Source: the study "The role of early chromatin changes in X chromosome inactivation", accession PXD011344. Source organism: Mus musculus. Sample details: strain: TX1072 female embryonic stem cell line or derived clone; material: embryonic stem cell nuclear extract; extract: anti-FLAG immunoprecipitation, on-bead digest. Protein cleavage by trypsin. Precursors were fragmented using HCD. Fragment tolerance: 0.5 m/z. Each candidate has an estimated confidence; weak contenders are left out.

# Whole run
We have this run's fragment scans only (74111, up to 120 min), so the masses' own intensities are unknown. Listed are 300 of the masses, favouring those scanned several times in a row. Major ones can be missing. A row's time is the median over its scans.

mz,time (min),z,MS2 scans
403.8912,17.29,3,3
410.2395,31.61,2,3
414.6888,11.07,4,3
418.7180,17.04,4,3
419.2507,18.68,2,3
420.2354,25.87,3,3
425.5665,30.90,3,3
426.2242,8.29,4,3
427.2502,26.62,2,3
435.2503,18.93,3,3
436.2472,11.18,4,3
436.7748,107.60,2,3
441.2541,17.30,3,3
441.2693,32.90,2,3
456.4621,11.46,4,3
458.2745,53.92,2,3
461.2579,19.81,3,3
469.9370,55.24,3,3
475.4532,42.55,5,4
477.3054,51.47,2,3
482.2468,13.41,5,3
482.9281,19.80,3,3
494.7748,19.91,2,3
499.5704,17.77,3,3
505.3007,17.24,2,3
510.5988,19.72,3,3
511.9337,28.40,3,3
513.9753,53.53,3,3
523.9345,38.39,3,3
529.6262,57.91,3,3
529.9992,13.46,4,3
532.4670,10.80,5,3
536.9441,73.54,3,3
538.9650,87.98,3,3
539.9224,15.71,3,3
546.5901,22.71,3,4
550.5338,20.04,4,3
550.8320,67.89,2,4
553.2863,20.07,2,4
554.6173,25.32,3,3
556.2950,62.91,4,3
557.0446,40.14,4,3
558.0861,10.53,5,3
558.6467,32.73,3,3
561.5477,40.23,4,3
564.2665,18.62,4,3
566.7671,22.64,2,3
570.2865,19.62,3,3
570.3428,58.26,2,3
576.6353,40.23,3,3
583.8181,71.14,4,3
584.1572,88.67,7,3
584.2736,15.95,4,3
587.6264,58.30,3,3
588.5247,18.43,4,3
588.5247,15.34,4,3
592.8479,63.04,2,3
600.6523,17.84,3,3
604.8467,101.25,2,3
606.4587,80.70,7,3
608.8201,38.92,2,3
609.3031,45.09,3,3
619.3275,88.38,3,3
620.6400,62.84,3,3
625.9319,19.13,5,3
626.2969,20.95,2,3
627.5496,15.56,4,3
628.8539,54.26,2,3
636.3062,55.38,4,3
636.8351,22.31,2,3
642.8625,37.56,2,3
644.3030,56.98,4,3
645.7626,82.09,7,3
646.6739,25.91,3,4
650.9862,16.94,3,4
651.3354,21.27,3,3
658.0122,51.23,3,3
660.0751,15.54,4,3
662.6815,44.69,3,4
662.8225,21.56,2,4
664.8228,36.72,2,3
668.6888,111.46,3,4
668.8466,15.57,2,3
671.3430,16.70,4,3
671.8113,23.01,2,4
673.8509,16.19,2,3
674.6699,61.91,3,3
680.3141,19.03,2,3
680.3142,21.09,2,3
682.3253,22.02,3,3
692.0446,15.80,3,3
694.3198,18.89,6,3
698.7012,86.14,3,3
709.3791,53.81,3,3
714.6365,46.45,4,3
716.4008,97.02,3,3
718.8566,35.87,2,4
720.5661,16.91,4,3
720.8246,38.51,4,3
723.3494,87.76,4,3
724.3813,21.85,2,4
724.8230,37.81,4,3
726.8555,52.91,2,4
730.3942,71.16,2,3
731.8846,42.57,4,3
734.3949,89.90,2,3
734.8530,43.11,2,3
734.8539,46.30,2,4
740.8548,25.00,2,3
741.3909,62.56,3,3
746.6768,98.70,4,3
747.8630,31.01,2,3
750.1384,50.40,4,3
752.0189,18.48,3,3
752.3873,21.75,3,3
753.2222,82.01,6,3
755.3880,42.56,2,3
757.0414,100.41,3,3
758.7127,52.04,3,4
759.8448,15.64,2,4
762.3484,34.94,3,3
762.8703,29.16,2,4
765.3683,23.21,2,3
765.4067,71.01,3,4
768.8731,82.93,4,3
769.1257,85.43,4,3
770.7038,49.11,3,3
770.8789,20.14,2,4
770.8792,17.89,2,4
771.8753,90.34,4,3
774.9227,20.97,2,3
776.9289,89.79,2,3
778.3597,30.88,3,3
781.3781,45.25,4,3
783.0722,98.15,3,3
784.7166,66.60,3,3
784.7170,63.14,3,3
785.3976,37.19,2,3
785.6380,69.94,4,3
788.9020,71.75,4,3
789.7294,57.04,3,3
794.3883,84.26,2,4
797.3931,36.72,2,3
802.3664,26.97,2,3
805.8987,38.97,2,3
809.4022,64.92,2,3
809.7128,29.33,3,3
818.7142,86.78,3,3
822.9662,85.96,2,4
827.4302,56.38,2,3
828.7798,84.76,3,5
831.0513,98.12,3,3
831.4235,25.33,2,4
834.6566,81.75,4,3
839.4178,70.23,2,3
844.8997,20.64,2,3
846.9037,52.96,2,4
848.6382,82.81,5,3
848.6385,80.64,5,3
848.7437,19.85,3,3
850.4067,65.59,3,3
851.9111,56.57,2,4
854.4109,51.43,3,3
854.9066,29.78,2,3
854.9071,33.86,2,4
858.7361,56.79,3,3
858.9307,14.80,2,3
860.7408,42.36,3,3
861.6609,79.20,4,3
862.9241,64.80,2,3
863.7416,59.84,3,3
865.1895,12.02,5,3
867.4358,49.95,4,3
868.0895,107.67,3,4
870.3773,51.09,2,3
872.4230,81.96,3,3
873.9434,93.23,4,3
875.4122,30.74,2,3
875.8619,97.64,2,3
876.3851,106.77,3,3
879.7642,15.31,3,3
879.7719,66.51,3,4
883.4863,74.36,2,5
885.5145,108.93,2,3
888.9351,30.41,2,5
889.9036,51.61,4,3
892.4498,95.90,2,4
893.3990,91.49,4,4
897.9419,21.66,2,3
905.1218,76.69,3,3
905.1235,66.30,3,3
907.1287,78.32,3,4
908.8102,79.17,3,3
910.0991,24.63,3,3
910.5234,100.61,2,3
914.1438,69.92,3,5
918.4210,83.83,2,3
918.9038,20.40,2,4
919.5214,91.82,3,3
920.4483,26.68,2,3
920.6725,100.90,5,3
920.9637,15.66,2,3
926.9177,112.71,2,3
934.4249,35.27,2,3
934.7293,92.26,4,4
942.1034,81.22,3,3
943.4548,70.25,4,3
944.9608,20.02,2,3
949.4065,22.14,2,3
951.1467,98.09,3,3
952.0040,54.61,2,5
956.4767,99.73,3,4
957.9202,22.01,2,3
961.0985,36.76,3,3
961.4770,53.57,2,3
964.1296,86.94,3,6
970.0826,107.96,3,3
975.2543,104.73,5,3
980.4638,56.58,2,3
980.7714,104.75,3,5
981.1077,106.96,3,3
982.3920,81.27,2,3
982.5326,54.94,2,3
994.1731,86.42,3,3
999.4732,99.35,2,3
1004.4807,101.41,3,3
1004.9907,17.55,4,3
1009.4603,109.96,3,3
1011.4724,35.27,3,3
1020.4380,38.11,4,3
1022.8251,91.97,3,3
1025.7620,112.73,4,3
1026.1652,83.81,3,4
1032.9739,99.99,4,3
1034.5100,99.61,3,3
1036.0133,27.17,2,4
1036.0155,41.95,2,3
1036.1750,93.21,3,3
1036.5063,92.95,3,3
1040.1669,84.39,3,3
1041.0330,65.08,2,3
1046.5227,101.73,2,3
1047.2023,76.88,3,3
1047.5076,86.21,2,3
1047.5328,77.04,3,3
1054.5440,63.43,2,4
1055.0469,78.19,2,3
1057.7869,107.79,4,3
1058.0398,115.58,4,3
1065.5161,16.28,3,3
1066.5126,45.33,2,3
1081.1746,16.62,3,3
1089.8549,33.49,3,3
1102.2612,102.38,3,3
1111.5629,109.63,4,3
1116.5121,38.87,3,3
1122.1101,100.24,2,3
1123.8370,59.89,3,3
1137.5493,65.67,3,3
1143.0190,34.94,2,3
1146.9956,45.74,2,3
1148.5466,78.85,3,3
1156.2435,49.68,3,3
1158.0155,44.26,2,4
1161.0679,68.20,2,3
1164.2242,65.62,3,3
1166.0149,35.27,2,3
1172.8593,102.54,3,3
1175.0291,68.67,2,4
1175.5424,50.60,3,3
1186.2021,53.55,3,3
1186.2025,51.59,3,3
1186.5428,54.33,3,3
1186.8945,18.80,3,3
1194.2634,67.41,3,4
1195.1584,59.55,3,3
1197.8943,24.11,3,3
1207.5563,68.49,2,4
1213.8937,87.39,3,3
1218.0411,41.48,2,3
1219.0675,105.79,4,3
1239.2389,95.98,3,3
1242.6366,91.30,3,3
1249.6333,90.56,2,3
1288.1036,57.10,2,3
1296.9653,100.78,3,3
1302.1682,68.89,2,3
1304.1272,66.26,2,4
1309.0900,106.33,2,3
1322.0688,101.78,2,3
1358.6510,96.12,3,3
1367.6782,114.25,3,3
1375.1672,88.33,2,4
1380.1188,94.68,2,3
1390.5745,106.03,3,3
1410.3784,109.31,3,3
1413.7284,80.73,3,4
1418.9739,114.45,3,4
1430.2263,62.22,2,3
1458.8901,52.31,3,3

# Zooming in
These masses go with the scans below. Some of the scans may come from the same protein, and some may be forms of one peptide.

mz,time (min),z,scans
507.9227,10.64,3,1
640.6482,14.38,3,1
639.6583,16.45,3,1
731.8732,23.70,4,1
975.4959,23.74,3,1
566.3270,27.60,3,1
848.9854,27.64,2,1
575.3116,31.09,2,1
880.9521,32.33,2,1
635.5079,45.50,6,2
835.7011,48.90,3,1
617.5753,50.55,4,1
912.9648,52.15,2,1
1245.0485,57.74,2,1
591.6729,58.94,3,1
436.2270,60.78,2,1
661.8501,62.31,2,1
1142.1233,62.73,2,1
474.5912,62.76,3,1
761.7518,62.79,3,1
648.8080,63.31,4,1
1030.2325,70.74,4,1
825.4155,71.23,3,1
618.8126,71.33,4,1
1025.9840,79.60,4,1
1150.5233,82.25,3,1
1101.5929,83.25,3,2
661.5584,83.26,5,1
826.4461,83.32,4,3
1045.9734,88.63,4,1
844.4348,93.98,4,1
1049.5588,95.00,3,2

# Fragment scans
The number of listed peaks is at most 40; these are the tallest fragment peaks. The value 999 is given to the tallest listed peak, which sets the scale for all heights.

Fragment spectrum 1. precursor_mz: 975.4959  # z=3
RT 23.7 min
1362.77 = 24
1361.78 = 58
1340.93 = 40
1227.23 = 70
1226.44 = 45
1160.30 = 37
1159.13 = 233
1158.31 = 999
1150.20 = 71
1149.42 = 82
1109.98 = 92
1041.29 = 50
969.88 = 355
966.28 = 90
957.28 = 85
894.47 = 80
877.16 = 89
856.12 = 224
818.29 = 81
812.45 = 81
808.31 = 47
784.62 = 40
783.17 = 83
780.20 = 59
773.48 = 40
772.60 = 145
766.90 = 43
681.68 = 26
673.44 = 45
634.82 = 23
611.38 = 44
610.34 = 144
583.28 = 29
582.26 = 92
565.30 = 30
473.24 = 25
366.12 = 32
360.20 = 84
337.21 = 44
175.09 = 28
Fragment annotation:
175.09  y1
337.21  y6(2+)
360.20  b3
473.24  b4
582.26  a5
610.34  b5
611.38  b5 M+1
673.44  y6
772.60  y21(3+) or b14-NH3(2+)
780.20  y14(2+)
808.31  y15(2+)
812.45  y22-H2O(3+) or y22-NH3(3+)
818.29  y22(3+)
856.12  y23(3+) or b23(3+)
877.16  y16(2+)
894.47  y24(3+)
969.88  prec-H2O(3+)
1041.29  y19(2+)
1109.98  y20(2+)
1149.42  y21-H2O(2+) or y21-NH3(2+)
1158.31  y21(2+)
1340.93  y24(2+)
Proposed sequence: MIDLHPHLNTHGPPHTLQPDRASPSR
Conf.: confident
From: Sickle tail protein (Skt, A2AQ25)

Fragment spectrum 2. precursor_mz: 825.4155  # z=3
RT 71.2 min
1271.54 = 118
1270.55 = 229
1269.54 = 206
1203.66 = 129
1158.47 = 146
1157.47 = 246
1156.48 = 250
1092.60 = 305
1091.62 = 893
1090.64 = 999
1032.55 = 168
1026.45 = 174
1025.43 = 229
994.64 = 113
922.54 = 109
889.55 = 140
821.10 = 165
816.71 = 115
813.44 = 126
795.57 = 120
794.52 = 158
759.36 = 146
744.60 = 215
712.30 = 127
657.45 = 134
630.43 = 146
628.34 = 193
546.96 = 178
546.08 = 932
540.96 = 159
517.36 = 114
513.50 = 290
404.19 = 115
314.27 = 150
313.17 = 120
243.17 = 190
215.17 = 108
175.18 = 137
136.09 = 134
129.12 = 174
Fragment annotation:
175.18  y1
215.17  a2
243.17  b2
313.17  b6(2+)
314.27  b3
546.08  y9(2+)
657.45  y5
794.52  y6
922.54  y7
1090.64  y9
1203.66  y10
Proposed sequence: IEAAHCLACDMLIPAQHQLLQR
Conf.: fairly confident
From: A-kinase anchor protein 8 (Akap8, Q9DBR0)

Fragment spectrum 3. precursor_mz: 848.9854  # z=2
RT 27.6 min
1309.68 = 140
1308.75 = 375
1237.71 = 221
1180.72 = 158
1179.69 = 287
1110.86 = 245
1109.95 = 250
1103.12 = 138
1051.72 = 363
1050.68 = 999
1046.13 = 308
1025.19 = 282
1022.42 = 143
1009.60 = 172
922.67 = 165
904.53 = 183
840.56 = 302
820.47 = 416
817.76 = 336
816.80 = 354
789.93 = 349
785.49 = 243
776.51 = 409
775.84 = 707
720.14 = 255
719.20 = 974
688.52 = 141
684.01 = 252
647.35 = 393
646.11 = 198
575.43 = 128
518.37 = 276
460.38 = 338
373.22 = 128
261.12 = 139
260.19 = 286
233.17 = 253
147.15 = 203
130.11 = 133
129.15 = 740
Fragment annotation:
129.15  y1-H2O
147.15  y1
233.17  a2
260.19  y2
373.22  y3
460.38  y4
518.37  b4
575.43  y5
646.11  y11-H2O(2+)
647.35  b5
688.52  y6
719.20  y12(2+)
775.84  y13(2+) or b13(2+)
816.80  y7
1009.60  b8
1050.68  y9
1051.72  y9 M+1
1179.69  y10
1180.72  y10 M+1
1237.71  b10
1308.75  y11
1309.68  y11 M+1
Proposed sequence: FLKEEPHKLDSLLK
Conf.: confident
From: Sickle tail protein (Skt, A2AQ25)

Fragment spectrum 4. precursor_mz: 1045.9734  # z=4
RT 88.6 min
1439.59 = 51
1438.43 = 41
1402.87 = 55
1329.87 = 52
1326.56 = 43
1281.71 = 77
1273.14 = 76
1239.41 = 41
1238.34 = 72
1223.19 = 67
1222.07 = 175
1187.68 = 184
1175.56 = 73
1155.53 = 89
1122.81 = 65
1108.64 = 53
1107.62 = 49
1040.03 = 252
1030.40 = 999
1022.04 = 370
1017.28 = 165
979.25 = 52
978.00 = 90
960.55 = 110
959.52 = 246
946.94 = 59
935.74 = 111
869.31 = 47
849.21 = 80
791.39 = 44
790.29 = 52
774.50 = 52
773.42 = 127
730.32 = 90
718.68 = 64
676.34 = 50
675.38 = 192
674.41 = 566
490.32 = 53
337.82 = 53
Fragment annotation:
337.82  y6(2+)
490.32  y4
674.41  y6
675.38  y6 M+1
730.32  b6
773.42  y7
774.50  y7 M+1
935.74  b26(3+)
959.52  y9
960.55  y9 M+1
1108.64  b20(2+)
1175.56  y11
1238.34  b23(2+)
1281.71  b24(2+)
1402.87  b26(2+)
1438.43  b27(2+)
Proposed sequence: LSHS(+79.97)PQPPNLGDPVEHLSETSGDSLEAMSEGEVPSPFAR
Conf.: tentative
Runners-up: LS(+79.97)HSPQPPNLGDPVEHLSETSGDSLEAMSEGEVPSPFAR, doubtful; LSHSPQPPNLGDPVEHLS(+79.97)ETSGDSLEAMSEGEVPSPFAR, doubtful
From: Sickle tail protein (Skt, A2AQ25), if the peptide is right

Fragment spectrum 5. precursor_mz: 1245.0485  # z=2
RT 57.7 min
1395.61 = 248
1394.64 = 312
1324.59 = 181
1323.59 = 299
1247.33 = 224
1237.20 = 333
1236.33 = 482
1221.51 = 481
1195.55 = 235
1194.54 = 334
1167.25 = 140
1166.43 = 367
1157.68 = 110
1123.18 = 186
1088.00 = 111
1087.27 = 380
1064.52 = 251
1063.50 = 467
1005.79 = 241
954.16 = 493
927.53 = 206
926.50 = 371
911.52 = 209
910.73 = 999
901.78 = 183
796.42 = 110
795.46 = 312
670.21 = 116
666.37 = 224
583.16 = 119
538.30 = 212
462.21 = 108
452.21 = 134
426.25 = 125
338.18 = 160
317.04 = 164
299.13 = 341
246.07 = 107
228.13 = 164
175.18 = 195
Fragment annotation:
175.18  y1
228.13  b3-H2O
246.07  b3
299.13  b4-H2O
317.04  b4
338.18  y2
452.21  a5
462.21  b5-H2O
538.30  y4
583.16  b6
666.37  y5
670.21  b7
795.46  y6
796.42  y6 M+1
910.73  y15(2+)
926.50  y7
927.53  y7 M+1
954.16  y16(2+)
1005.79  y17(2+)
1063.50  y8
1064.52  y8 M+1
1087.27  y18(2+)
1166.43  b12
1167.25  b12 M+1
1194.54  y9
1195.55  y9 M+1
1236.33  prec-H2O(2+)
1323.59  y10
1324.59  y10 M+1
1394.64  y11
1395.61  y11 M+1
Proposed sequence: SASAYCSPSLQAEMHMEQSLYR
Conf.: confident
From: Sickle tail protein (Skt, A2AQ25)

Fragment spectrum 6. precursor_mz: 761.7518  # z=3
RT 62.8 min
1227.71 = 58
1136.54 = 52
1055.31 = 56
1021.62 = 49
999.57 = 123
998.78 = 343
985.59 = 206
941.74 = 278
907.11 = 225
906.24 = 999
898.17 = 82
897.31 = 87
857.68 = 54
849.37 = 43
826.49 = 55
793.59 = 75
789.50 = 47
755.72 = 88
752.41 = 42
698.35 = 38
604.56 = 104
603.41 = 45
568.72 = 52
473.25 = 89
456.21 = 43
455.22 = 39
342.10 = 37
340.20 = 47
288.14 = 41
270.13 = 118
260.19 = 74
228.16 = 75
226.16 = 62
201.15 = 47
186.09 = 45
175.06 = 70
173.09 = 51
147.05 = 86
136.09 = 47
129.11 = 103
Fragment annotation:
129.11  y1-H2O
147.05  y1 or a2
175.06  b2
270.13  b3-H2O
288.14  b3
455.22  b5-H2O
456.21  b5-NH3
473.25  b5
603.41  y5
604.56  y16(3+)
755.72  prec-H2O(3+)
789.50  y7
793.59  y14(2+)
857.68  y15(2+)
897.31  y16-H2O(2+) or y16-NH3(2+)
906.24  y16(2+)
941.74  y17(2+)
985.59  y9
998.78  y18(2+)
1055.31  y19(2+)
1227.71  y11
Proposed sequence: SSINAPQNMLNKPVSVTLELK
Conf.: confident
From: ALMS1, centrosome and basal body associated (Alms1, A0A1D5RMI8)

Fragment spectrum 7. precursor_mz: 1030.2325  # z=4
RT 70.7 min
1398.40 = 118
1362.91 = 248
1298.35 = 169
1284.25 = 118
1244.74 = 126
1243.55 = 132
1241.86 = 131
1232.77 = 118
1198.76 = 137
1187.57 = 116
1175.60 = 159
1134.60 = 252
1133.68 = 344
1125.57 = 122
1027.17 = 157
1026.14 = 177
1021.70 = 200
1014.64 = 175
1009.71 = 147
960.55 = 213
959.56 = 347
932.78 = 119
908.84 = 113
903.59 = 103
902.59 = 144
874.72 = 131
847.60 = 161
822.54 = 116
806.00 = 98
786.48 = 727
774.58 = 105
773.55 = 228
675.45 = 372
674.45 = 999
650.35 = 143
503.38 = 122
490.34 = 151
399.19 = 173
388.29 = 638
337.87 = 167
Fragment annotation:
337.87  y6(2+)
490.34  y4
650.35  b6
674.45  y6
675.45  y6 M+1
773.55  y7
774.58  y7 M+1
902.59  y8
903.59  y8 M+1
908.84  b26(3+)
932.78  b27(3+)
959.56  y9
960.55  y9 M+1
1175.60  y11
1232.77  b24-H2O(2+)
1241.86  b24(2+)
1243.55  b12
1244.74  b12 M+1
1298.35  b25(2+)
1362.91  b26(2+)
1398.40  b27(2+)
Proposed sequence: LSHSPQPPNLGDPVEHLSETSGDSLEAM(+15.99)SEGEVPSPFAR as its M+1 isotope
Conf.: leaning
Runners-up: LSHSPQPPN(+0.98)LGDPVEHLSETSGDSLEAM(+15.99)SEGEVPSPFAR, doubtful
From: Sickle tail protein (Skt, A2AQ25)

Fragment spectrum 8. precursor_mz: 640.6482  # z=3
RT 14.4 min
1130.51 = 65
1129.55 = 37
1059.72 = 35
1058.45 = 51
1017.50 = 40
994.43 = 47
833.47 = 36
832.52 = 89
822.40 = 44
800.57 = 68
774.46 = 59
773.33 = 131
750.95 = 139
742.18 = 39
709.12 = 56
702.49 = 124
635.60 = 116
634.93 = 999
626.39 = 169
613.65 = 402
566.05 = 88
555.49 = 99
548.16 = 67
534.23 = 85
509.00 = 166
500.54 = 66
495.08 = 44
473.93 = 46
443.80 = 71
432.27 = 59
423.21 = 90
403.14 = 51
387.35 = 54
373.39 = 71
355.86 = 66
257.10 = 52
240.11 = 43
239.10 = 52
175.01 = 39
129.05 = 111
Fragment annotation:
129.05  b2(2+)
175.01  y1
239.10  b2-H2O
257.10  b2
403.14  b3-NH3
423.21  y11(3+)
432.27  y3
443.80  y7(2+)
509.00  b9-H2O(2+)
555.49  y14(3+)
626.39  y5
634.93  prec-H2O(3+)
702.49  y12(2+)
750.95  y13(2+)
773.33  y6
832.52  y14(2+)
1017.50  b9-NH3
1058.45  y9
1129.55  y10
Proposed sequence: QKYPHHATAIM(+15.99)GHQER
Conf.: confident
From: Sickle tail protein (Skt, A2AQ25)

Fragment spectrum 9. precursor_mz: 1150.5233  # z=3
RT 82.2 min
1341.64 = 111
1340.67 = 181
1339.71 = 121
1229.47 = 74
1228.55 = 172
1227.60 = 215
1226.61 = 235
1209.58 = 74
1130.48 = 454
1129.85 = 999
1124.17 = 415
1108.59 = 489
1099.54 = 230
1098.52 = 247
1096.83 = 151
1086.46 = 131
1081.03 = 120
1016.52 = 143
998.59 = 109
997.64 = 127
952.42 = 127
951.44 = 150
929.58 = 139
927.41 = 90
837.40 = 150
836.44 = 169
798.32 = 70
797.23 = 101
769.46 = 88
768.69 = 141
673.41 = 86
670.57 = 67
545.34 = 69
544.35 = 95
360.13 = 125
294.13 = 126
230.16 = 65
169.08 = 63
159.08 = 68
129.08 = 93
Fragment annotation:
129.08  b2
159.08  immonium W
360.13  y3
544.35  y5
670.57  y11(2+)
673.41  y6
768.69  y13(2+)
797.23  y14(2+)
836.44  y7
951.44  y8
1098.52  y9
1209.58  y10-NH3
1226.61  y10
1227.60  y10 M+1
1339.71  y11
Proposed sequence: AGPEADKEQAWDDEENAGPVLQFDYEALANR as its M+1 isotope
Conf.: leaning
Runners-up: AGPEADKEQ(+0.98)AWDDEENAGPVLQFDYEALANR, doubtful
From: Ribosomal RNA processing protein 1 homolog A (Rrp1, P56183), if the peptide is right

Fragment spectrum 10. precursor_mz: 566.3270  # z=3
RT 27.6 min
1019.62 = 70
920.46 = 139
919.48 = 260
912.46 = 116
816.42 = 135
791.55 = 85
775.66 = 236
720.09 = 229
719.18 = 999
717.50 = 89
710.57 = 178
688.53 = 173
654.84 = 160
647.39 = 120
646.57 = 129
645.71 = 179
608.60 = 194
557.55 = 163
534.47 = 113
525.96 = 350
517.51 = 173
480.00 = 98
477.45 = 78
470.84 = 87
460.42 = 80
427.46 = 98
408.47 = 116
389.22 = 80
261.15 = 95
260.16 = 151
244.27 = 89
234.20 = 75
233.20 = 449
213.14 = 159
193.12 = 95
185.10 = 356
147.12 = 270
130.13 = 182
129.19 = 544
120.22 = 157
The same neutral mass as scan 3, in a different charge state and at about the same time. Recurring here: scan 3's y1, y2, y4, y6, y7 and y12(2+).
Fragment annotation:
129.19  y1-H2O
147.12  y1
233.20  a2
260.16  y2
389.22  b3
460.42  y4
477.45  y8(2+)
480.00  b12(3+) or y12(3+)
525.96  y9(2+)
654.84  y11(2+)
688.53  y6
710.57  b12-H2O(2+) or y12-NH3(2+)
719.18  y12(2+)
775.66  y13(2+)
816.42  y7
Proposed sequence: FLKEEPHKLDSLLK
Conf.: confident
From: Sickle tail protein (Skt, A2AQ25)

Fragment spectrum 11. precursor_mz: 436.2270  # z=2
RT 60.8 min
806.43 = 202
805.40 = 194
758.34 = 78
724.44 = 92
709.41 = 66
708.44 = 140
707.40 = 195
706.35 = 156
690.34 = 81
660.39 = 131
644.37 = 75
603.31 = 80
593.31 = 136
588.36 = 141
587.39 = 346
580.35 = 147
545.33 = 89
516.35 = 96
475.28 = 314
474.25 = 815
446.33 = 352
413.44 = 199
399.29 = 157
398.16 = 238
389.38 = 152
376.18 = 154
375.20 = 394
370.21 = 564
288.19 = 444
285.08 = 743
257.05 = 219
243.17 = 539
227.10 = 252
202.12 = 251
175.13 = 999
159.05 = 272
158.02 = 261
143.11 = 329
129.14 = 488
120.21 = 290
Fragment annotation: nothing assigned
Proposed sequence: no reliable match

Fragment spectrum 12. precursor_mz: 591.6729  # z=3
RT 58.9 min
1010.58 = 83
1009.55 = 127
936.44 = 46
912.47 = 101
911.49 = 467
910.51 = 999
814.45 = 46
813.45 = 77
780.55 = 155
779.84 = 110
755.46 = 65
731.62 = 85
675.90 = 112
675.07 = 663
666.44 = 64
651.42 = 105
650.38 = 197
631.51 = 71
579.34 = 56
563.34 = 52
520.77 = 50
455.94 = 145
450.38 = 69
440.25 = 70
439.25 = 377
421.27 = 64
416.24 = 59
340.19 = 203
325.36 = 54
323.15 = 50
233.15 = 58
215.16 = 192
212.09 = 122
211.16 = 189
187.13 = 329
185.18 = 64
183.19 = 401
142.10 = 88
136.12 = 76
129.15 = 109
Fragment annotation:
136.12  immonium Y
187.13  a2
215.16  b2
416.24  y3
450.38  y11(3+)
455.94  y7(2+)
563.34  y4
650.38  y5
651.42  y5 M+1
675.07  y11(2+)
731.62  y12(2+)
779.84  y13(2+)
813.45  y6
814.45  y6 M+1
910.51  y7
911.49  y7 M+1
1009.55  y8
1010.58  y8 M+1
Proposed sequence: ITPLPNKVPYSFLQR
Conf.: confident
From: ALMS1, centrosome and basal body associated (Alms1, A0A1D5RMI8)

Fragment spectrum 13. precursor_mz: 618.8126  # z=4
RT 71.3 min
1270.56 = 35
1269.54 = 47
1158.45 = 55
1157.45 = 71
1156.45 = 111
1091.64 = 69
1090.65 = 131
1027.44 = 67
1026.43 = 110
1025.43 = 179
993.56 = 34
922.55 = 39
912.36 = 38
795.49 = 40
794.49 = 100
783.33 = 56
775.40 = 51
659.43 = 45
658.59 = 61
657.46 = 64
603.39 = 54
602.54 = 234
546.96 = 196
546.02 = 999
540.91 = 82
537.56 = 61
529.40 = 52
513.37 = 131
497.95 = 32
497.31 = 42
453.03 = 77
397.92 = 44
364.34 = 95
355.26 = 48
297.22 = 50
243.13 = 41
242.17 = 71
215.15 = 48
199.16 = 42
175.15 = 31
Against scan 2, this peptide measures about 2.00 Da lighter. Recurring here: scan 2's y1, y5, y6, y7, y9 and y9(2+).
Fragment annotation:
175.15  y1
215.15  a2
397.92  y6(2+)
497.31  y8(2+)
529.40  y4
546.02  y9(2+)
602.54  y10(2+)
657.46  y5
794.49  y6
795.49  y6 M+1
912.36  b9
922.55  y7
993.56  y8
1090.65  y9
1091.64  y9 M+1
1156.45  b11
1157.45  b11 M+1
1269.54  b12
1270.56  b12 M+1
Proposed sequence: IEAAHCLACD(-18.01)M(+15.99)LIPAQHQLLQR
Conf.: leaning
From: A-kinase anchor protein 8 (Akap8, Q9DBR0), if the peptide is right

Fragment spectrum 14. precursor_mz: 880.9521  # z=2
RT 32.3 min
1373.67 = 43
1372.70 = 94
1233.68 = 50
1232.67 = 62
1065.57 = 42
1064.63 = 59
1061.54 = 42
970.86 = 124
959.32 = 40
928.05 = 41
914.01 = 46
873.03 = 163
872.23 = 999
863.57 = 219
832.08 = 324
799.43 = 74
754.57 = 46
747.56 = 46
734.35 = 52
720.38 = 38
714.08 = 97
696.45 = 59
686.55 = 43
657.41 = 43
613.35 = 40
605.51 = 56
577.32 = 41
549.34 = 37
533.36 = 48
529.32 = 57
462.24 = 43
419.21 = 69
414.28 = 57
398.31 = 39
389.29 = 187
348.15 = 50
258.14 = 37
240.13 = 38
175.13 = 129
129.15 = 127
Fragment annotation:
175.13  y1
389.29  y3
398.31  b3
529.32  b4
605.51  y5
872.23  prec-H2O(2+)
1232.67  y11
1233.68  y11 M+1
1372.70  b12
1373.67  b12 M+1
Proposed sequence: QLRMPNEVTSTDTIR
Conf.: fairly confident
From: Sickle tail protein (Skt, A2AQ25)

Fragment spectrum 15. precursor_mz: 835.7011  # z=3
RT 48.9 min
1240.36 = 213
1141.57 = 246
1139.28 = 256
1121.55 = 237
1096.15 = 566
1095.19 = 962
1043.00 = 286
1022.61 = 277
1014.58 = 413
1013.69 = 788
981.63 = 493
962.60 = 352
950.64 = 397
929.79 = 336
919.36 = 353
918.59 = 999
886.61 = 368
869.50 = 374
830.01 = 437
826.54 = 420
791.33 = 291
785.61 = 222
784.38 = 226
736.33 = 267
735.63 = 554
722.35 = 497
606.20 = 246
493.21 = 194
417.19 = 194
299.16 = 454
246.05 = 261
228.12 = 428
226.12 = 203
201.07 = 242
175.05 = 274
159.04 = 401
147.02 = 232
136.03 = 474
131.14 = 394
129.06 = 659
Compared with scan 5, this peptide measures about 16.00 Da heavier. Shared peaks include that scan's b3 and y1. Moved by the same mass, divided by the ion's charge: that scan's y15(2+) to 918.59, y17(2+) to 1013.69, y18(2+) to 1095.19.
Fragment annotation:
131.14  a2
136.03  immonium Y
159.04  b2
175.05  y1
226.12  y3(2+)
228.12  b3-H2O
246.05  b3
299.16  b4-H2O
606.20  y9(2+)
826.54  y13(2+)
830.01  prec-H2O(3+)
918.59  y15(2+)
1013.69  y17(2+)
1095.19  y18(2+)
1121.55  y19-H2O(2+)
Proposed sequence: SASAYCSPSLQAEMHM(+15.99)EQSLYR
Conf.: tentative
Runners-up: SASAYCSPSLQAEM(+15.99)HMEQSLYR, doubtful
From: Sickle tail protein (Skt, A2AQ25)

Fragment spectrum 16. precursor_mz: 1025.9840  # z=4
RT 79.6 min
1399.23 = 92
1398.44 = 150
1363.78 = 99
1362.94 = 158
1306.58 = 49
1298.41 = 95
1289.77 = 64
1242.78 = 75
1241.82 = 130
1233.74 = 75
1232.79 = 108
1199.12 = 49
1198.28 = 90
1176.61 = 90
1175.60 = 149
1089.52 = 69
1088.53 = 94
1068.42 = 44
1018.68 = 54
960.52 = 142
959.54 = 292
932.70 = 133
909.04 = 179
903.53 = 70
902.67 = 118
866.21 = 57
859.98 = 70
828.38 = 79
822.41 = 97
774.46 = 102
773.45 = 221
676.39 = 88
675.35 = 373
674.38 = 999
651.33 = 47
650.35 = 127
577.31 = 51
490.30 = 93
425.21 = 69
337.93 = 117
Fragment annotation:
337.93  y6(2+)
425.21  b4
490.30  y4
577.31  y5
650.35  b6
651.33  b6 M+1
674.38  y6
675.35  y6 M+1
773.45  y7
774.46  y7 M+1
828.38  b24(3+)
909.04  b26(3+)
932.70  b27(3+)
959.54  y9
960.52  y9 M+1
1068.42  b20(2+)
1088.53  y10
1175.60  y11
1176.61  y11 M+1
1198.28  b23(2+)
1232.79  b24-H2O(2+)
1241.82  b24(2+)
1298.41  b25(2+)
1306.58  y12
1362.94  b26(2+)
1398.44  b27(2+)
Proposed sequence: LSHSPQPPNLGDPVEHLSETSGDSLEAMSEGEVPSPFAR
Conf.: fairly confident
From: Sickle tail protein (Skt, A2AQ25)

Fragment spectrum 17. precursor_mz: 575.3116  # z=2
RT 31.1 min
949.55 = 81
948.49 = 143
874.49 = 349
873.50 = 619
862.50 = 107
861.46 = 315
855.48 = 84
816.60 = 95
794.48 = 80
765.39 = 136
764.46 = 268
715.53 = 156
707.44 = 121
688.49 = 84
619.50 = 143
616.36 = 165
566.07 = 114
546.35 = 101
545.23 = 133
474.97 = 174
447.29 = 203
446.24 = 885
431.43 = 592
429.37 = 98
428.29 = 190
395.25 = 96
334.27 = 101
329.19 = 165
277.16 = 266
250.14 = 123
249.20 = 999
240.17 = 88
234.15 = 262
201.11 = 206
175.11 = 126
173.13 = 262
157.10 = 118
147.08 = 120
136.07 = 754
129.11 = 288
Fragment annotation:
129.11  y1-H2O
147.08  y1
234.15  y2
249.20  a2
277.16  b2
334.27  b3
428.29  y4-H2O or y9-H2O(2+)
446.24  y4
447.29  y4 M+1
545.23  y5
616.36  y6
715.53  y7
816.60  y8
855.48  y9-H2O
873.50  y9
874.49  y9 M+1
Proposed sequence: YIGTVAVPDSK
Conf.: confident
From: ALMS1, centrosome and basal body associated (Alms1, A0A1D5RMI8)

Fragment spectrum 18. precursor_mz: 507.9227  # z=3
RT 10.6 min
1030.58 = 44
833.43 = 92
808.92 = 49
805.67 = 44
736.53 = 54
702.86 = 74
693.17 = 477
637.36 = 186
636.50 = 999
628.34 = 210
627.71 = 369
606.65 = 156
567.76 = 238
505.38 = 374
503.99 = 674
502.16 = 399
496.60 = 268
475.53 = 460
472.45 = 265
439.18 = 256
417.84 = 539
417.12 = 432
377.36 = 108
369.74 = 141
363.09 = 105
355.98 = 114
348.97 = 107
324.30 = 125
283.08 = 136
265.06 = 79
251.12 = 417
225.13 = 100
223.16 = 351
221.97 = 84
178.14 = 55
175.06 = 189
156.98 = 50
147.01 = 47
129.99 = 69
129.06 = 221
Fragment annotation:
175.06  y1
223.16  a2
251.12  b2
348.97  y5(2+)
417.12  y6(2+)
502.16  prec-H2O(3+)
567.76  y9(2+)
636.50  y10(2+)
693.17  y11(2+)
833.43  y6
1030.58  y8-NH3
Proposed sequence: HLHSVDHNHNRR
Conf.: confident
From: A-kinase anchor protein 8 (Akap8, Q9DBR0)

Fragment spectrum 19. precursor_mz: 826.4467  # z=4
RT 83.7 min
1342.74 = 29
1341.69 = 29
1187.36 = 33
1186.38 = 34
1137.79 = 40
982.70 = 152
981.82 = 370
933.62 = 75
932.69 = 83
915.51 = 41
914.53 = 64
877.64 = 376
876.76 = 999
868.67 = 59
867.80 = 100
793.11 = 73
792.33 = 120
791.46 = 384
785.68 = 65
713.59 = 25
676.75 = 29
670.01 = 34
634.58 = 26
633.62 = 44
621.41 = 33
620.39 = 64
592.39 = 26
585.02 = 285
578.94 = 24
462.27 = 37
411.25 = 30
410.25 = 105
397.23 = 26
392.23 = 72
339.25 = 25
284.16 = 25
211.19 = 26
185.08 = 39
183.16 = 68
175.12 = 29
Fragment annotation:
175.12  y1
185.08  a2
339.25  b4-H2O
410.25  b8(2+)
462.27  y3
585.02  y16(3+)
670.01  y11(2+)
713.59  y12(2+)
791.46  y22(3+) or a8
867.80  y16-H2O(2+) or y16-NH3(2+)
876.76  y16(2+)
914.53  b9-H2O
915.51  b9-H2O M+1
932.69  b9
981.82  y18(2+)
1137.79  y21(2+)
1186.38  y22(2+)
1341.69  b13
1342.74  b13 M+1
Proposed sequence: VLGSVEFSLPPSQPLPAGTSPIHTSLLDMRR
Conf.: fairly confident
From: Sickle tail protein (Skt, A2AQ25)

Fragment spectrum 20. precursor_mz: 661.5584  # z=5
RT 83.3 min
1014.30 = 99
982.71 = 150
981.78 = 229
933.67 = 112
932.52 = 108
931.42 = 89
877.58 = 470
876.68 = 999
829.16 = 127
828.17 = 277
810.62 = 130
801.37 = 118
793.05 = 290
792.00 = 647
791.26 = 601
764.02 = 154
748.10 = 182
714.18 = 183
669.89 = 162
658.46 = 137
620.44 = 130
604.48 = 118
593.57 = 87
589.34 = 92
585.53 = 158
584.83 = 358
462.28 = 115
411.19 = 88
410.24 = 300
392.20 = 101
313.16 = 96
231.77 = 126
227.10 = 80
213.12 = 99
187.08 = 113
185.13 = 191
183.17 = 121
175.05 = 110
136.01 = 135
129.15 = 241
Fragment annotation:
175.05  y1
185.13  a2
213.12  b2
231.77  y3(2+)
313.16  y2-H2O
410.24  b8(2+)
462.28  y3
584.83  y16(3+)
669.89  y11(2+)
764.02  y13(2+)
791.26  y22(3+)
801.37  b8-H2O
828.17  y15(2+)
876.68  y16(2+)
932.52  b9
981.78  y18(2+)
Proposed sequence: VLGSVEFSLPPSQPLPAGTSPIHTSLLDMRR as its M+1 isotope
Conf.: fairly confident
From: Sickle tail protein (Skt, A2AQ25)

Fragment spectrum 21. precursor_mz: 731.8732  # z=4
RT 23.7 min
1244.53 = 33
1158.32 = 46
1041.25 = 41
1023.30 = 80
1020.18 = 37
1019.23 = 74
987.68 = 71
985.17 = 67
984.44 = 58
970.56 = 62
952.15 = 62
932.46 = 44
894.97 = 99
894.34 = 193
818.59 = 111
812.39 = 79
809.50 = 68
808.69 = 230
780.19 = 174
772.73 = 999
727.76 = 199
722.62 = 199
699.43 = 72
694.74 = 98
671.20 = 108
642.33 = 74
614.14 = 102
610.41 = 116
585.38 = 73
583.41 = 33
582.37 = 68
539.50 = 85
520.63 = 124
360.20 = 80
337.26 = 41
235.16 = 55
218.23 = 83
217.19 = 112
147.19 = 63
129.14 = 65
Same neutral mass as scan 1, at another charge and at about the same time. The peaks in common include that scan's b3, b5, y6(2+), y14(2+), y15(2+), y19(2+), y21(2+) and y24(3+).
Fragment annotation:
217.19  a2
337.26  y6(2+)
360.20  b3
520.63  y14(3+)
539.50  y15(3+)
582.37  a5
610.41  b5
614.14  y11(2+)
694.74  y19(3+)
722.62  y13-H2O(2+)
727.76  prec-H2O(4+)
772.73  y21(3+)
780.19  y14(2+)
808.69  y15(2+)
894.34  y24(3+)
984.44  y18(2+)
1041.25  y19(2+)
1158.32  y21(2+)
Proposed sequence: MIDLHPHLNTHGPPHTLQPDRASPSR
Conf.: fairly confident
From: Sickle tail protein (Skt, A2AQ25)

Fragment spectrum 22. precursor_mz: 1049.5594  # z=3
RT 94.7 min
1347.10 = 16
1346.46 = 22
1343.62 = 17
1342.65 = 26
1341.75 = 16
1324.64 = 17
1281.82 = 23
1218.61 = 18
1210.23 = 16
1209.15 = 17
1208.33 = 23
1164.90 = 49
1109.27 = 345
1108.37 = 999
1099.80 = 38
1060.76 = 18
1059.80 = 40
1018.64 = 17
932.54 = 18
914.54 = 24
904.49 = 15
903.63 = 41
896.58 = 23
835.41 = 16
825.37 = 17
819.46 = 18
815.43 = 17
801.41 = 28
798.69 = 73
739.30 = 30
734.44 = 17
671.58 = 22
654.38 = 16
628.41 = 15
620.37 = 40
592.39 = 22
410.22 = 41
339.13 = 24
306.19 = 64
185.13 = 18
Relative to scan 19, this peptide measures about 156.10 Da lighter. Recurring here: that scan's b8(2+). Shifted by that mass, divided by the ion's charge: scan 19's y3 to 306.19 (y2 here), y16(2+) to 798.69 (y15(2+) here), y18(2+) to 903.63 (y17(2+) here), y21(2+) to 1059.80 (y20(2+) here), y22(2+) to 1108.37 (y21(2+) here).
Fragment annotation:
306.19  y2
339.13  b4-H2O
410.22  b8(2+)
671.58  b13(2+)
739.30  y21(3+)
798.69  y15(2+)
801.41  b8-H2O
903.63  y17(2+)
914.54  b9-H2O
1059.80  y20(2+)
1108.37  y21(2+)
1164.90  y22(2+)
1208.33  y23(2+)
1281.82  y24(2+)
1346.46  y25(2+)
Proposed sequence: VLGSVEFSLPPSQPLPAGTSPIHTSLLDMR
Conf.: fairly confident
From: Sickle tail protein (Skt, A2AQ25)

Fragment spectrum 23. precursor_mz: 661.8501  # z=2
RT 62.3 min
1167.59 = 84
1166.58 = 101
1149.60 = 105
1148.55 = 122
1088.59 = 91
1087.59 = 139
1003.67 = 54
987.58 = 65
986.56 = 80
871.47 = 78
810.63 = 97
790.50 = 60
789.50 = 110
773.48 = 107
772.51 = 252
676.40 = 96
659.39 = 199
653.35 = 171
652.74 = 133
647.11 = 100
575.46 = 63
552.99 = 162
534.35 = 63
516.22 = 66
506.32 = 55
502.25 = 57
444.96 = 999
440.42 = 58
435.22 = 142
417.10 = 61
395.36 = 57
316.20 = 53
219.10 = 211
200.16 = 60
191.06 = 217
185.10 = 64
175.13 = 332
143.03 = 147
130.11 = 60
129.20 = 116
Fragment annotation:
175.13  y1
191.06  a2
219.10  b2
395.36  y6(2+)
417.10  b4-H2O
435.22  b4
444.96  y7(2+)
502.25  y8(2+)
506.32  a5
516.22  b5-H2O
534.35  b5
552.99  y9(2+)
575.46  y4
652.74  prec-H2O(2+)
659.39  y5-NH3
676.40  y5
772.51  y6-NH3
773.48  y6-NH3 M+1
789.50  y6
790.50  y6 M+1
871.47  y7-NH3
986.56  y8-NH3
1003.67  y8
1087.59  y9-NH3
1088.59  y9-NH3 M+1
1148.55  b10
1149.60  b10 M+1
Proposed sequence: SMTDVLTMLRR
Conf.: confident
From: Sickle tail protein (Skt, A2AQ25)

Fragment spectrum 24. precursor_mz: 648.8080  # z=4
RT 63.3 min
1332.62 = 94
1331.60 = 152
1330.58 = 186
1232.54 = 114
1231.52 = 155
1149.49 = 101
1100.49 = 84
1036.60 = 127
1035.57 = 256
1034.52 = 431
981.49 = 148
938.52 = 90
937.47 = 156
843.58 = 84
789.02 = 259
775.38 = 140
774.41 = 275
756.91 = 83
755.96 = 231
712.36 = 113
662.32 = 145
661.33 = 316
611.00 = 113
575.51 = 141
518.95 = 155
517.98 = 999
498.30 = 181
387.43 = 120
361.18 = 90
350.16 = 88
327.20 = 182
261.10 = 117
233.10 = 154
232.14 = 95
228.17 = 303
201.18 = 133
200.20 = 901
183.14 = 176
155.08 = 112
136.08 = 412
Fragment annotation:
136.08  immonium Y
200.20  a2
228.17  b2
232.14  y2
327.20  b3
361.18  y3
498.30  y4
517.98  y8(2+)
575.51  y9(2+)
611.00  y10(2+)
661.33  y5
662.32  y5 M+1
712.36  y17(3+)
755.96  y18(3+)
774.41  y6
775.38  y6 M+1
789.02  y19(3+)
937.47  y7
938.52  y7 M+1
1034.52  y8
1035.57  y8 M+1
1149.49  y9
Proposed sequence: NLVMFRNEGFYADPYLYHEGR as its M+1 isotope
Conf.: leaning
Runners-up: NLVMFRN(+0.98)EGFYADPYLYHEGR, doubtful
From: Sickle tail protein (Skt, A2AQ25)

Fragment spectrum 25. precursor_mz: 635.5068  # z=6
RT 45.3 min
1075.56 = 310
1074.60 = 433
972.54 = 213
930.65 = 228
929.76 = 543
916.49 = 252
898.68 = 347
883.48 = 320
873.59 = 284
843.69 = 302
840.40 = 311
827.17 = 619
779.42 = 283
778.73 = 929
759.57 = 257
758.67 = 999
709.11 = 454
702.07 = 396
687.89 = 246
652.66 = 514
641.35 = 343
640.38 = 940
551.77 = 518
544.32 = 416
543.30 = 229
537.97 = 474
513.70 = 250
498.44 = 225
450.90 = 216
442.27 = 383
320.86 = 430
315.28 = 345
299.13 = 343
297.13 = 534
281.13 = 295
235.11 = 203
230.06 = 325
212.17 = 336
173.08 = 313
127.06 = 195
Fragment annotation:
173.08  b2
230.06  b3
320.86  y6(2+)
442.27  b5
537.97  y10(2+)
543.30  y5
640.38  y6
641.35  y6 M+1
652.66  b20(3+)
827.17  y16(2+)
840.40  y8
929.76  b19(2+)
1074.60  y10
1075.56  y10 M+1
Proposed sequence: GDGLVAPRPGSVAHPPHVIPNSPPSTPVPHSLPPSPSR
Conf.: fairly confident
From: Sickle tail protein (Skt, A2AQ25)

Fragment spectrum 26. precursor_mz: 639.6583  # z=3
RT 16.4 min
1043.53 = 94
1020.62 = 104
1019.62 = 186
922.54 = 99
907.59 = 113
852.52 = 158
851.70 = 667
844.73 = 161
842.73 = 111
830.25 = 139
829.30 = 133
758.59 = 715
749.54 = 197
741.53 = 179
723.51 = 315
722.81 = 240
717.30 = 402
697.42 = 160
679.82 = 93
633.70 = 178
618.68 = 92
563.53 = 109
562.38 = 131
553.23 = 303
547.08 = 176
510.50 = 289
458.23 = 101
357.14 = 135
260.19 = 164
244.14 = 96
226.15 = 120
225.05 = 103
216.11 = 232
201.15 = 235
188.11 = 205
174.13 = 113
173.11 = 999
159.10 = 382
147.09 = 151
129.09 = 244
Fragment annotation:
129.09  y1-H2O
147.09  y1
159.10  immonium W
188.11  a2
216.11  b2
260.19  y2
510.50  b13(3+)
553.23  b14(3+)
633.70  prec-H2O(3+)
679.82  y11(2+)
722.81  y12(2+)
749.54  y13-H2O(2+)
758.59  y13(2+)
829.30  b14(2+)
851.70  y14(2+)
1043.53  y8
Proposed sequence: NTWASSQVHTRYPEIK
Conf.: confident
From: ALMS1, centrosome and basal body associated (Alms1, A0A1D5RMI8)

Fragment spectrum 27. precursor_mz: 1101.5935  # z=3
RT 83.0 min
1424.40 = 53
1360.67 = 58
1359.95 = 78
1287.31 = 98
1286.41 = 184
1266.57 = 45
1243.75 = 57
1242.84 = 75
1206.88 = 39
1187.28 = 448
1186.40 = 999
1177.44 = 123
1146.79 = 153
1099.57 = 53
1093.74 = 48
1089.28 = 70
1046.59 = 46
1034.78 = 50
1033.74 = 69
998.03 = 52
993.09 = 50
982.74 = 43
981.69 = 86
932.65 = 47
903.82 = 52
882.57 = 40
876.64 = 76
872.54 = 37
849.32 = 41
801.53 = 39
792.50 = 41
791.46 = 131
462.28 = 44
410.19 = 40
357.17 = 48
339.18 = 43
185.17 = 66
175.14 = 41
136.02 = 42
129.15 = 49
Same neutral mass as scan 19, at another charge. Recurring here: scan 19's b9, y1, y3, y16(2+), y18(2+) and y22(2+).
Fragment annotation:
175.14  y1
185.17  a2
339.18  b4-H2O
357.17  b4
462.28  y3
791.46  a8 or y22(3+)
801.53  b8-H2O
872.54  y7-H2O
876.64  y16(2+)
932.65  b9
981.69  y18(2+)
1089.28  y20(2+)
1177.44  y22-H2O(2+) or y22-NH3(2+)
1186.40  y22(2+)
1242.84  y23(2+)
1286.41  y24(2+)
1359.95  y25(2+)
1424.40  y26(2+)
Proposed sequence: VLGSVEFSLPPSQPLPAGTSPIHTSLLDMRR
Conf.: fairly confident
From: Sickle tail protein (Skt, A2AQ25)

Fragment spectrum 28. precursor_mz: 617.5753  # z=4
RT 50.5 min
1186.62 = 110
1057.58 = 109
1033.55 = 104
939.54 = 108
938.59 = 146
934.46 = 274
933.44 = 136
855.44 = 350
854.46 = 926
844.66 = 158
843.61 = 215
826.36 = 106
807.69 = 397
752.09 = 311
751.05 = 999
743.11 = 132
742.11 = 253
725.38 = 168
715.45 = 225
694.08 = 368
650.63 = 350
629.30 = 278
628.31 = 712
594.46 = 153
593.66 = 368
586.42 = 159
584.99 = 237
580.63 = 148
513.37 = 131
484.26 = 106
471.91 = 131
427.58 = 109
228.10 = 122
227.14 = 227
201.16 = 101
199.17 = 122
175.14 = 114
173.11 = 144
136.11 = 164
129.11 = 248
Fragment annotation:
136.11  b2(2+)
175.14  y1
201.16  y3(2+)
471.91  y8(2+)
484.26  b8(2+)
513.37  b4
584.99  b10(2+) or y10-H2O(2+)
586.42  y5
593.66  y10(2+)
628.31  b5
629.30  b5 M+1
650.63  y11(2+)
694.08  y12(2+)
715.45  y6
725.38  b6
742.11  y13-H2O(2+)
751.05  y13(2+)
807.69  y14(2+)
843.61  y7
854.46  b7
855.44  b7 M+1
1057.58  y9
1186.62  y10
Proposed sequence: NRIEDPEINSIEDVKEGQLLR
Conf.: confident
From: Protein RRP5 homolog (Pdcd11, Q6NS46)

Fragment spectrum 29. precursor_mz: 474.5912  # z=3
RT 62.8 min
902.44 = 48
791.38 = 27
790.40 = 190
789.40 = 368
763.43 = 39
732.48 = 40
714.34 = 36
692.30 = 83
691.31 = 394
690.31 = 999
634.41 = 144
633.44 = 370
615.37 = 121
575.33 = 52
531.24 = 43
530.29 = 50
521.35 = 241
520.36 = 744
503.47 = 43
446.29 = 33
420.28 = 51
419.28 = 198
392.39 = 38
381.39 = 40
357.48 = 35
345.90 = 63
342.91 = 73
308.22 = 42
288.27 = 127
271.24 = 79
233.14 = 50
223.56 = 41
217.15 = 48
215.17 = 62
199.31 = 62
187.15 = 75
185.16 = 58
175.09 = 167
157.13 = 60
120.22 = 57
Fragment annotation:
157.13  y1-H2O
175.09  y1
271.24  y2-NH3
288.27  y2
345.90  b6(2+)
419.28  y3
420.28  y3 M+1
446.29  a4
520.36  y4
521.35  y4 M+1
575.33  b5
615.37  y5-H2O or b11-H2O(2+)
633.44  y5
634.41  y5 M+1
690.31  b6
691.31  b6 M+1
732.48  y6
789.40  b7
790.40  b7 M+1
902.44  b8
Proposed sequence: VRSMTDVLTMLR
Conf.: confident
From: Sickle tail protein (Skt, A2AQ25)

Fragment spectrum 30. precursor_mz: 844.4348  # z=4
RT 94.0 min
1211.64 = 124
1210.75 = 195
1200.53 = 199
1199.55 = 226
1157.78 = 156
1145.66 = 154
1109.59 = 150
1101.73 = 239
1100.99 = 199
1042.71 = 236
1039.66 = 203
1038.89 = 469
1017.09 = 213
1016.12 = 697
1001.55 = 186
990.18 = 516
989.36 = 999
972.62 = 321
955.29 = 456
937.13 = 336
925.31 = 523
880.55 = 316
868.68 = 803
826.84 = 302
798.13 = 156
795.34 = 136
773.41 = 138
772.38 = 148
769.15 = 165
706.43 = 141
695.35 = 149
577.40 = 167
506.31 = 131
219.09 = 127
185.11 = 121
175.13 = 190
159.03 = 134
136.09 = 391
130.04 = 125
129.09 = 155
Fragment annotation:
129.09  a1 or y1-H2O
136.09  immonium Y
695.35  y6
868.68  b17(2+)
925.31  b18(2+)
955.29  y8
989.36  b19(2+)
1001.55  y17(2+)
1038.89  b20(2+)
1145.66  b22(2+)
1199.55  y10
1200.53  y10 M+1
Proposed sequence: RGLPQLGTLGAGNHYAEIQVVDEIFNEYAAK as its M+1 isotope
Conf.: doubtful
Runners-up: RGLPQ(+0.98)LGTLGAGNHYAEIQVVDEIFNEYAAK, doubtful; RGLPQLGTLGAGN(+0.98)HYAEIQVVDEIFNEYAAK, doubtful
From: RNA-splicing ligase RtcB homolog (Rtcb, Q99LF4), if the peptide is right

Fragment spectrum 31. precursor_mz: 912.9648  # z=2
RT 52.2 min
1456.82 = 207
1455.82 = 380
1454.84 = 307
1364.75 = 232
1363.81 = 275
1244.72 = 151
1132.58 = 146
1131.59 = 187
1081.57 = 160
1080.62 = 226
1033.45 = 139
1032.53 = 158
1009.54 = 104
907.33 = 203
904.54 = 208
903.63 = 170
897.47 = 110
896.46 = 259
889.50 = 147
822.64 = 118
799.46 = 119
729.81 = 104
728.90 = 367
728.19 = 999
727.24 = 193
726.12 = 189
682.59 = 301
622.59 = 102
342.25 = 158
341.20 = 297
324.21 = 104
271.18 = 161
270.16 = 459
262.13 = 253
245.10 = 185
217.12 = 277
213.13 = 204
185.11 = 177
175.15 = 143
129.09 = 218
Fragment annotation:
175.15  y1
217.12  a2
245.10  b2
262.13  y2
682.59  y12(2+)
726.12  y13(2+)
896.46  y7
897.47  y7 M+1
903.63  prec-H2O(2+)
1009.54  y8
1080.62  y9
1081.57  y9 M+1
1363.81  y12
1364.75  y12 M+1
Proposed sequence: MLESPSVAIYIKDDSR as its M+1 isotope
Conf.: confident
From: Sickle tail protein (Skt, A2AQ25)

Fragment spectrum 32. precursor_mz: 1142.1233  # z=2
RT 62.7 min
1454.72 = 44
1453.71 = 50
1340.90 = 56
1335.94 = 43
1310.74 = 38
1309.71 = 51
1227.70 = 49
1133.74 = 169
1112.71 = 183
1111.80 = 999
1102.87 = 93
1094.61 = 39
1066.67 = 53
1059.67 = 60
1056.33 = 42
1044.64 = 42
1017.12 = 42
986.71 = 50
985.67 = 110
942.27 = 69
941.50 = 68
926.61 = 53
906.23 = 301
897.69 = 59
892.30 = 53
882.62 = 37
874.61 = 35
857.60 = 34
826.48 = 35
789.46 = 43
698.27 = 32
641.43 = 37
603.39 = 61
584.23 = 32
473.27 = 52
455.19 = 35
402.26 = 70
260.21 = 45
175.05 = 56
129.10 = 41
Same neutral mass as scan 6, in a different charge state and at about the same time. Recurring here: scan 6's b5, y5, y7, y9, y11, y15(2+), y16(2+) and y17(2+).
Fragment annotation:
129.10  y1-H2O
175.05  b2
402.26  b4
455.19  b5-H2O
473.27  b5
603.39  y5
698.27  b7
789.46  y7
857.60  y15(2+)
906.23  y16(2+)
941.50  y17(2+)
985.67  y9
986.71  y9 M+1
1227.70  y11
1340.90  y12
Proposed sequence: SSINAPQNMLNKPVSVTLELK
Conf.: confident
From: ALMS1, centrosome and basal body associated (Alms1, A0A1D5RMI8)

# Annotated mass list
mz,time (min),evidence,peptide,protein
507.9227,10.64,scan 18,HLHSVDHNHNRR,Akap8
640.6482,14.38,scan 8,QKYPHHATAIM(+15.99)GHQER,Skt
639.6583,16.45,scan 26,NTWASSQVHTRYPEIK,Alms1
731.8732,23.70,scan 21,MIDLHPHLNTHGPPHTLQPDRASPSR,Skt
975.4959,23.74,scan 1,MIDLHPHLNTHGPPHTLQPDRASPSR,Skt
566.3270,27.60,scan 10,FLKEEPHKLDSLLK,Skt
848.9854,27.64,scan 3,FLKEEPHKLDSLLK,Skt
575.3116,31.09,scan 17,YIGTVAVPDSK,Alms1
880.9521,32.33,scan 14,QLRMPNEVTSTDTIR,Skt
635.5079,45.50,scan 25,GDGLVAPRPGSVAHPPHVIPNSPPSTPVPHSLPPSPSR,Skt
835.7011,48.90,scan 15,SASAYCSPSLQAEMHM(+15.99)EQSLYR (site uncertain),Skt
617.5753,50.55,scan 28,NRIEDPEINSIEDVKEGQLLR,Pdcd11
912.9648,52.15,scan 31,MLESPSVAIYIKDDSR as its M+1 isotope,Skt
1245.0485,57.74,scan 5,SASAYCSPSLQAEMHMEQSLYR,Skt
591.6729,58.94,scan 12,ITPLPNKVPYSFLQR,Alms1
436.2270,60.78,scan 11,unlabelled,-
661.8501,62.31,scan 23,SMTDVLTMLRR,Skt
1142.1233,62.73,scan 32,SSINAPQNMLNKPVSVTLELK,Alms1
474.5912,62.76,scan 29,VRSMTDVLTMLR,Skt
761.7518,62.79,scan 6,SSINAPQNMLNKPVSVTLELK,Alms1
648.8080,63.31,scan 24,NLVMFRNEGFYADPYLYHEGR as its M+1 isotope (uncertain),Skt
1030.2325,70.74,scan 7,LSHSPQPPNLGDPVEHLSETSGDSLEAM(+15.99)SEGEVPSPFAR as its M+1 isotope (uncertain),Skt
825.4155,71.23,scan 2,IEAAHCLACDMLIPAQHQLLQR,Akap8
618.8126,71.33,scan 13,IEAAHCLACD(-18.01)M(+15.99)LIPAQHQLLQR (uncertain),"Akap8, if the peptide is right"
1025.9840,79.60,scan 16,LSHSPQPPNLGDPVEHLSETSGDSLEAMSEGEVPSPFAR,Skt
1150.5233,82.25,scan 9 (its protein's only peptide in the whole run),AGPEADKEQAWDDEENAGPVLQFDYEALANR as its M+1 isotope (uncertain),"Rrp1, if the peptide is right (rests on one peptide)"
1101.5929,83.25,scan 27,VLGSVEFSLPPSQPLPAGTSPIHTSLLDMRR,Skt
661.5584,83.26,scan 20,VLGSVEFSLPPSQPLPAGTSPIHTSLLDMRR as its M+1 isotope,Skt
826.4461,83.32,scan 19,VLGSVEFSLPPSQPLPAGTSPIHTSLLDMRR,Skt
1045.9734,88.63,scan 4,LSHS(+79.97)PQPPNLGDPVEHLSETSGDSLEAMSEGEVPSPFAR (only a guess),"Skt, if the peptide is right"
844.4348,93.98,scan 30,RGLPQLGTLGAGNHYAEIQVVDEIFNEYAAK as its M+1 isotope (only a guess),"Rtcb, if the peptide is right"
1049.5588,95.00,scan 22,VLGSVEFSLPPSQPLPAGTSPIHTSLLDMR,Skt

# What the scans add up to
- Scans 1, 3, 5, 7, 8, 10, 14, 15, 16, 19, 20, 21, 22, 23, 24, 25, 27, 29 and 31: 13 peptides of Sickle tail protein (Skt, A2AQ25). These scans cover residues 99-114, 124-162, 197-211, 226-241, 292-329, 383-403, 431-452, 483-508, 621-651, 792-805 and 807-819 of its 1946 residues. Scan 4 may belong here too.
- Scans 2 and 18: 2 peptides of A-kinase anchor protein 8 (Akap8, Q9DBR0). These scans cover residues 473-506 of its 687 residues. Scan 13 may belong here too.
- Scans 6, 12, 17, 26 and 32: 4 peptides of ALMS1, centrosome and basal body associated (Alms1, A0A1D5RMI8). These scans cover residues 442-456, 516-542 and 697-717 of its 3720 residues.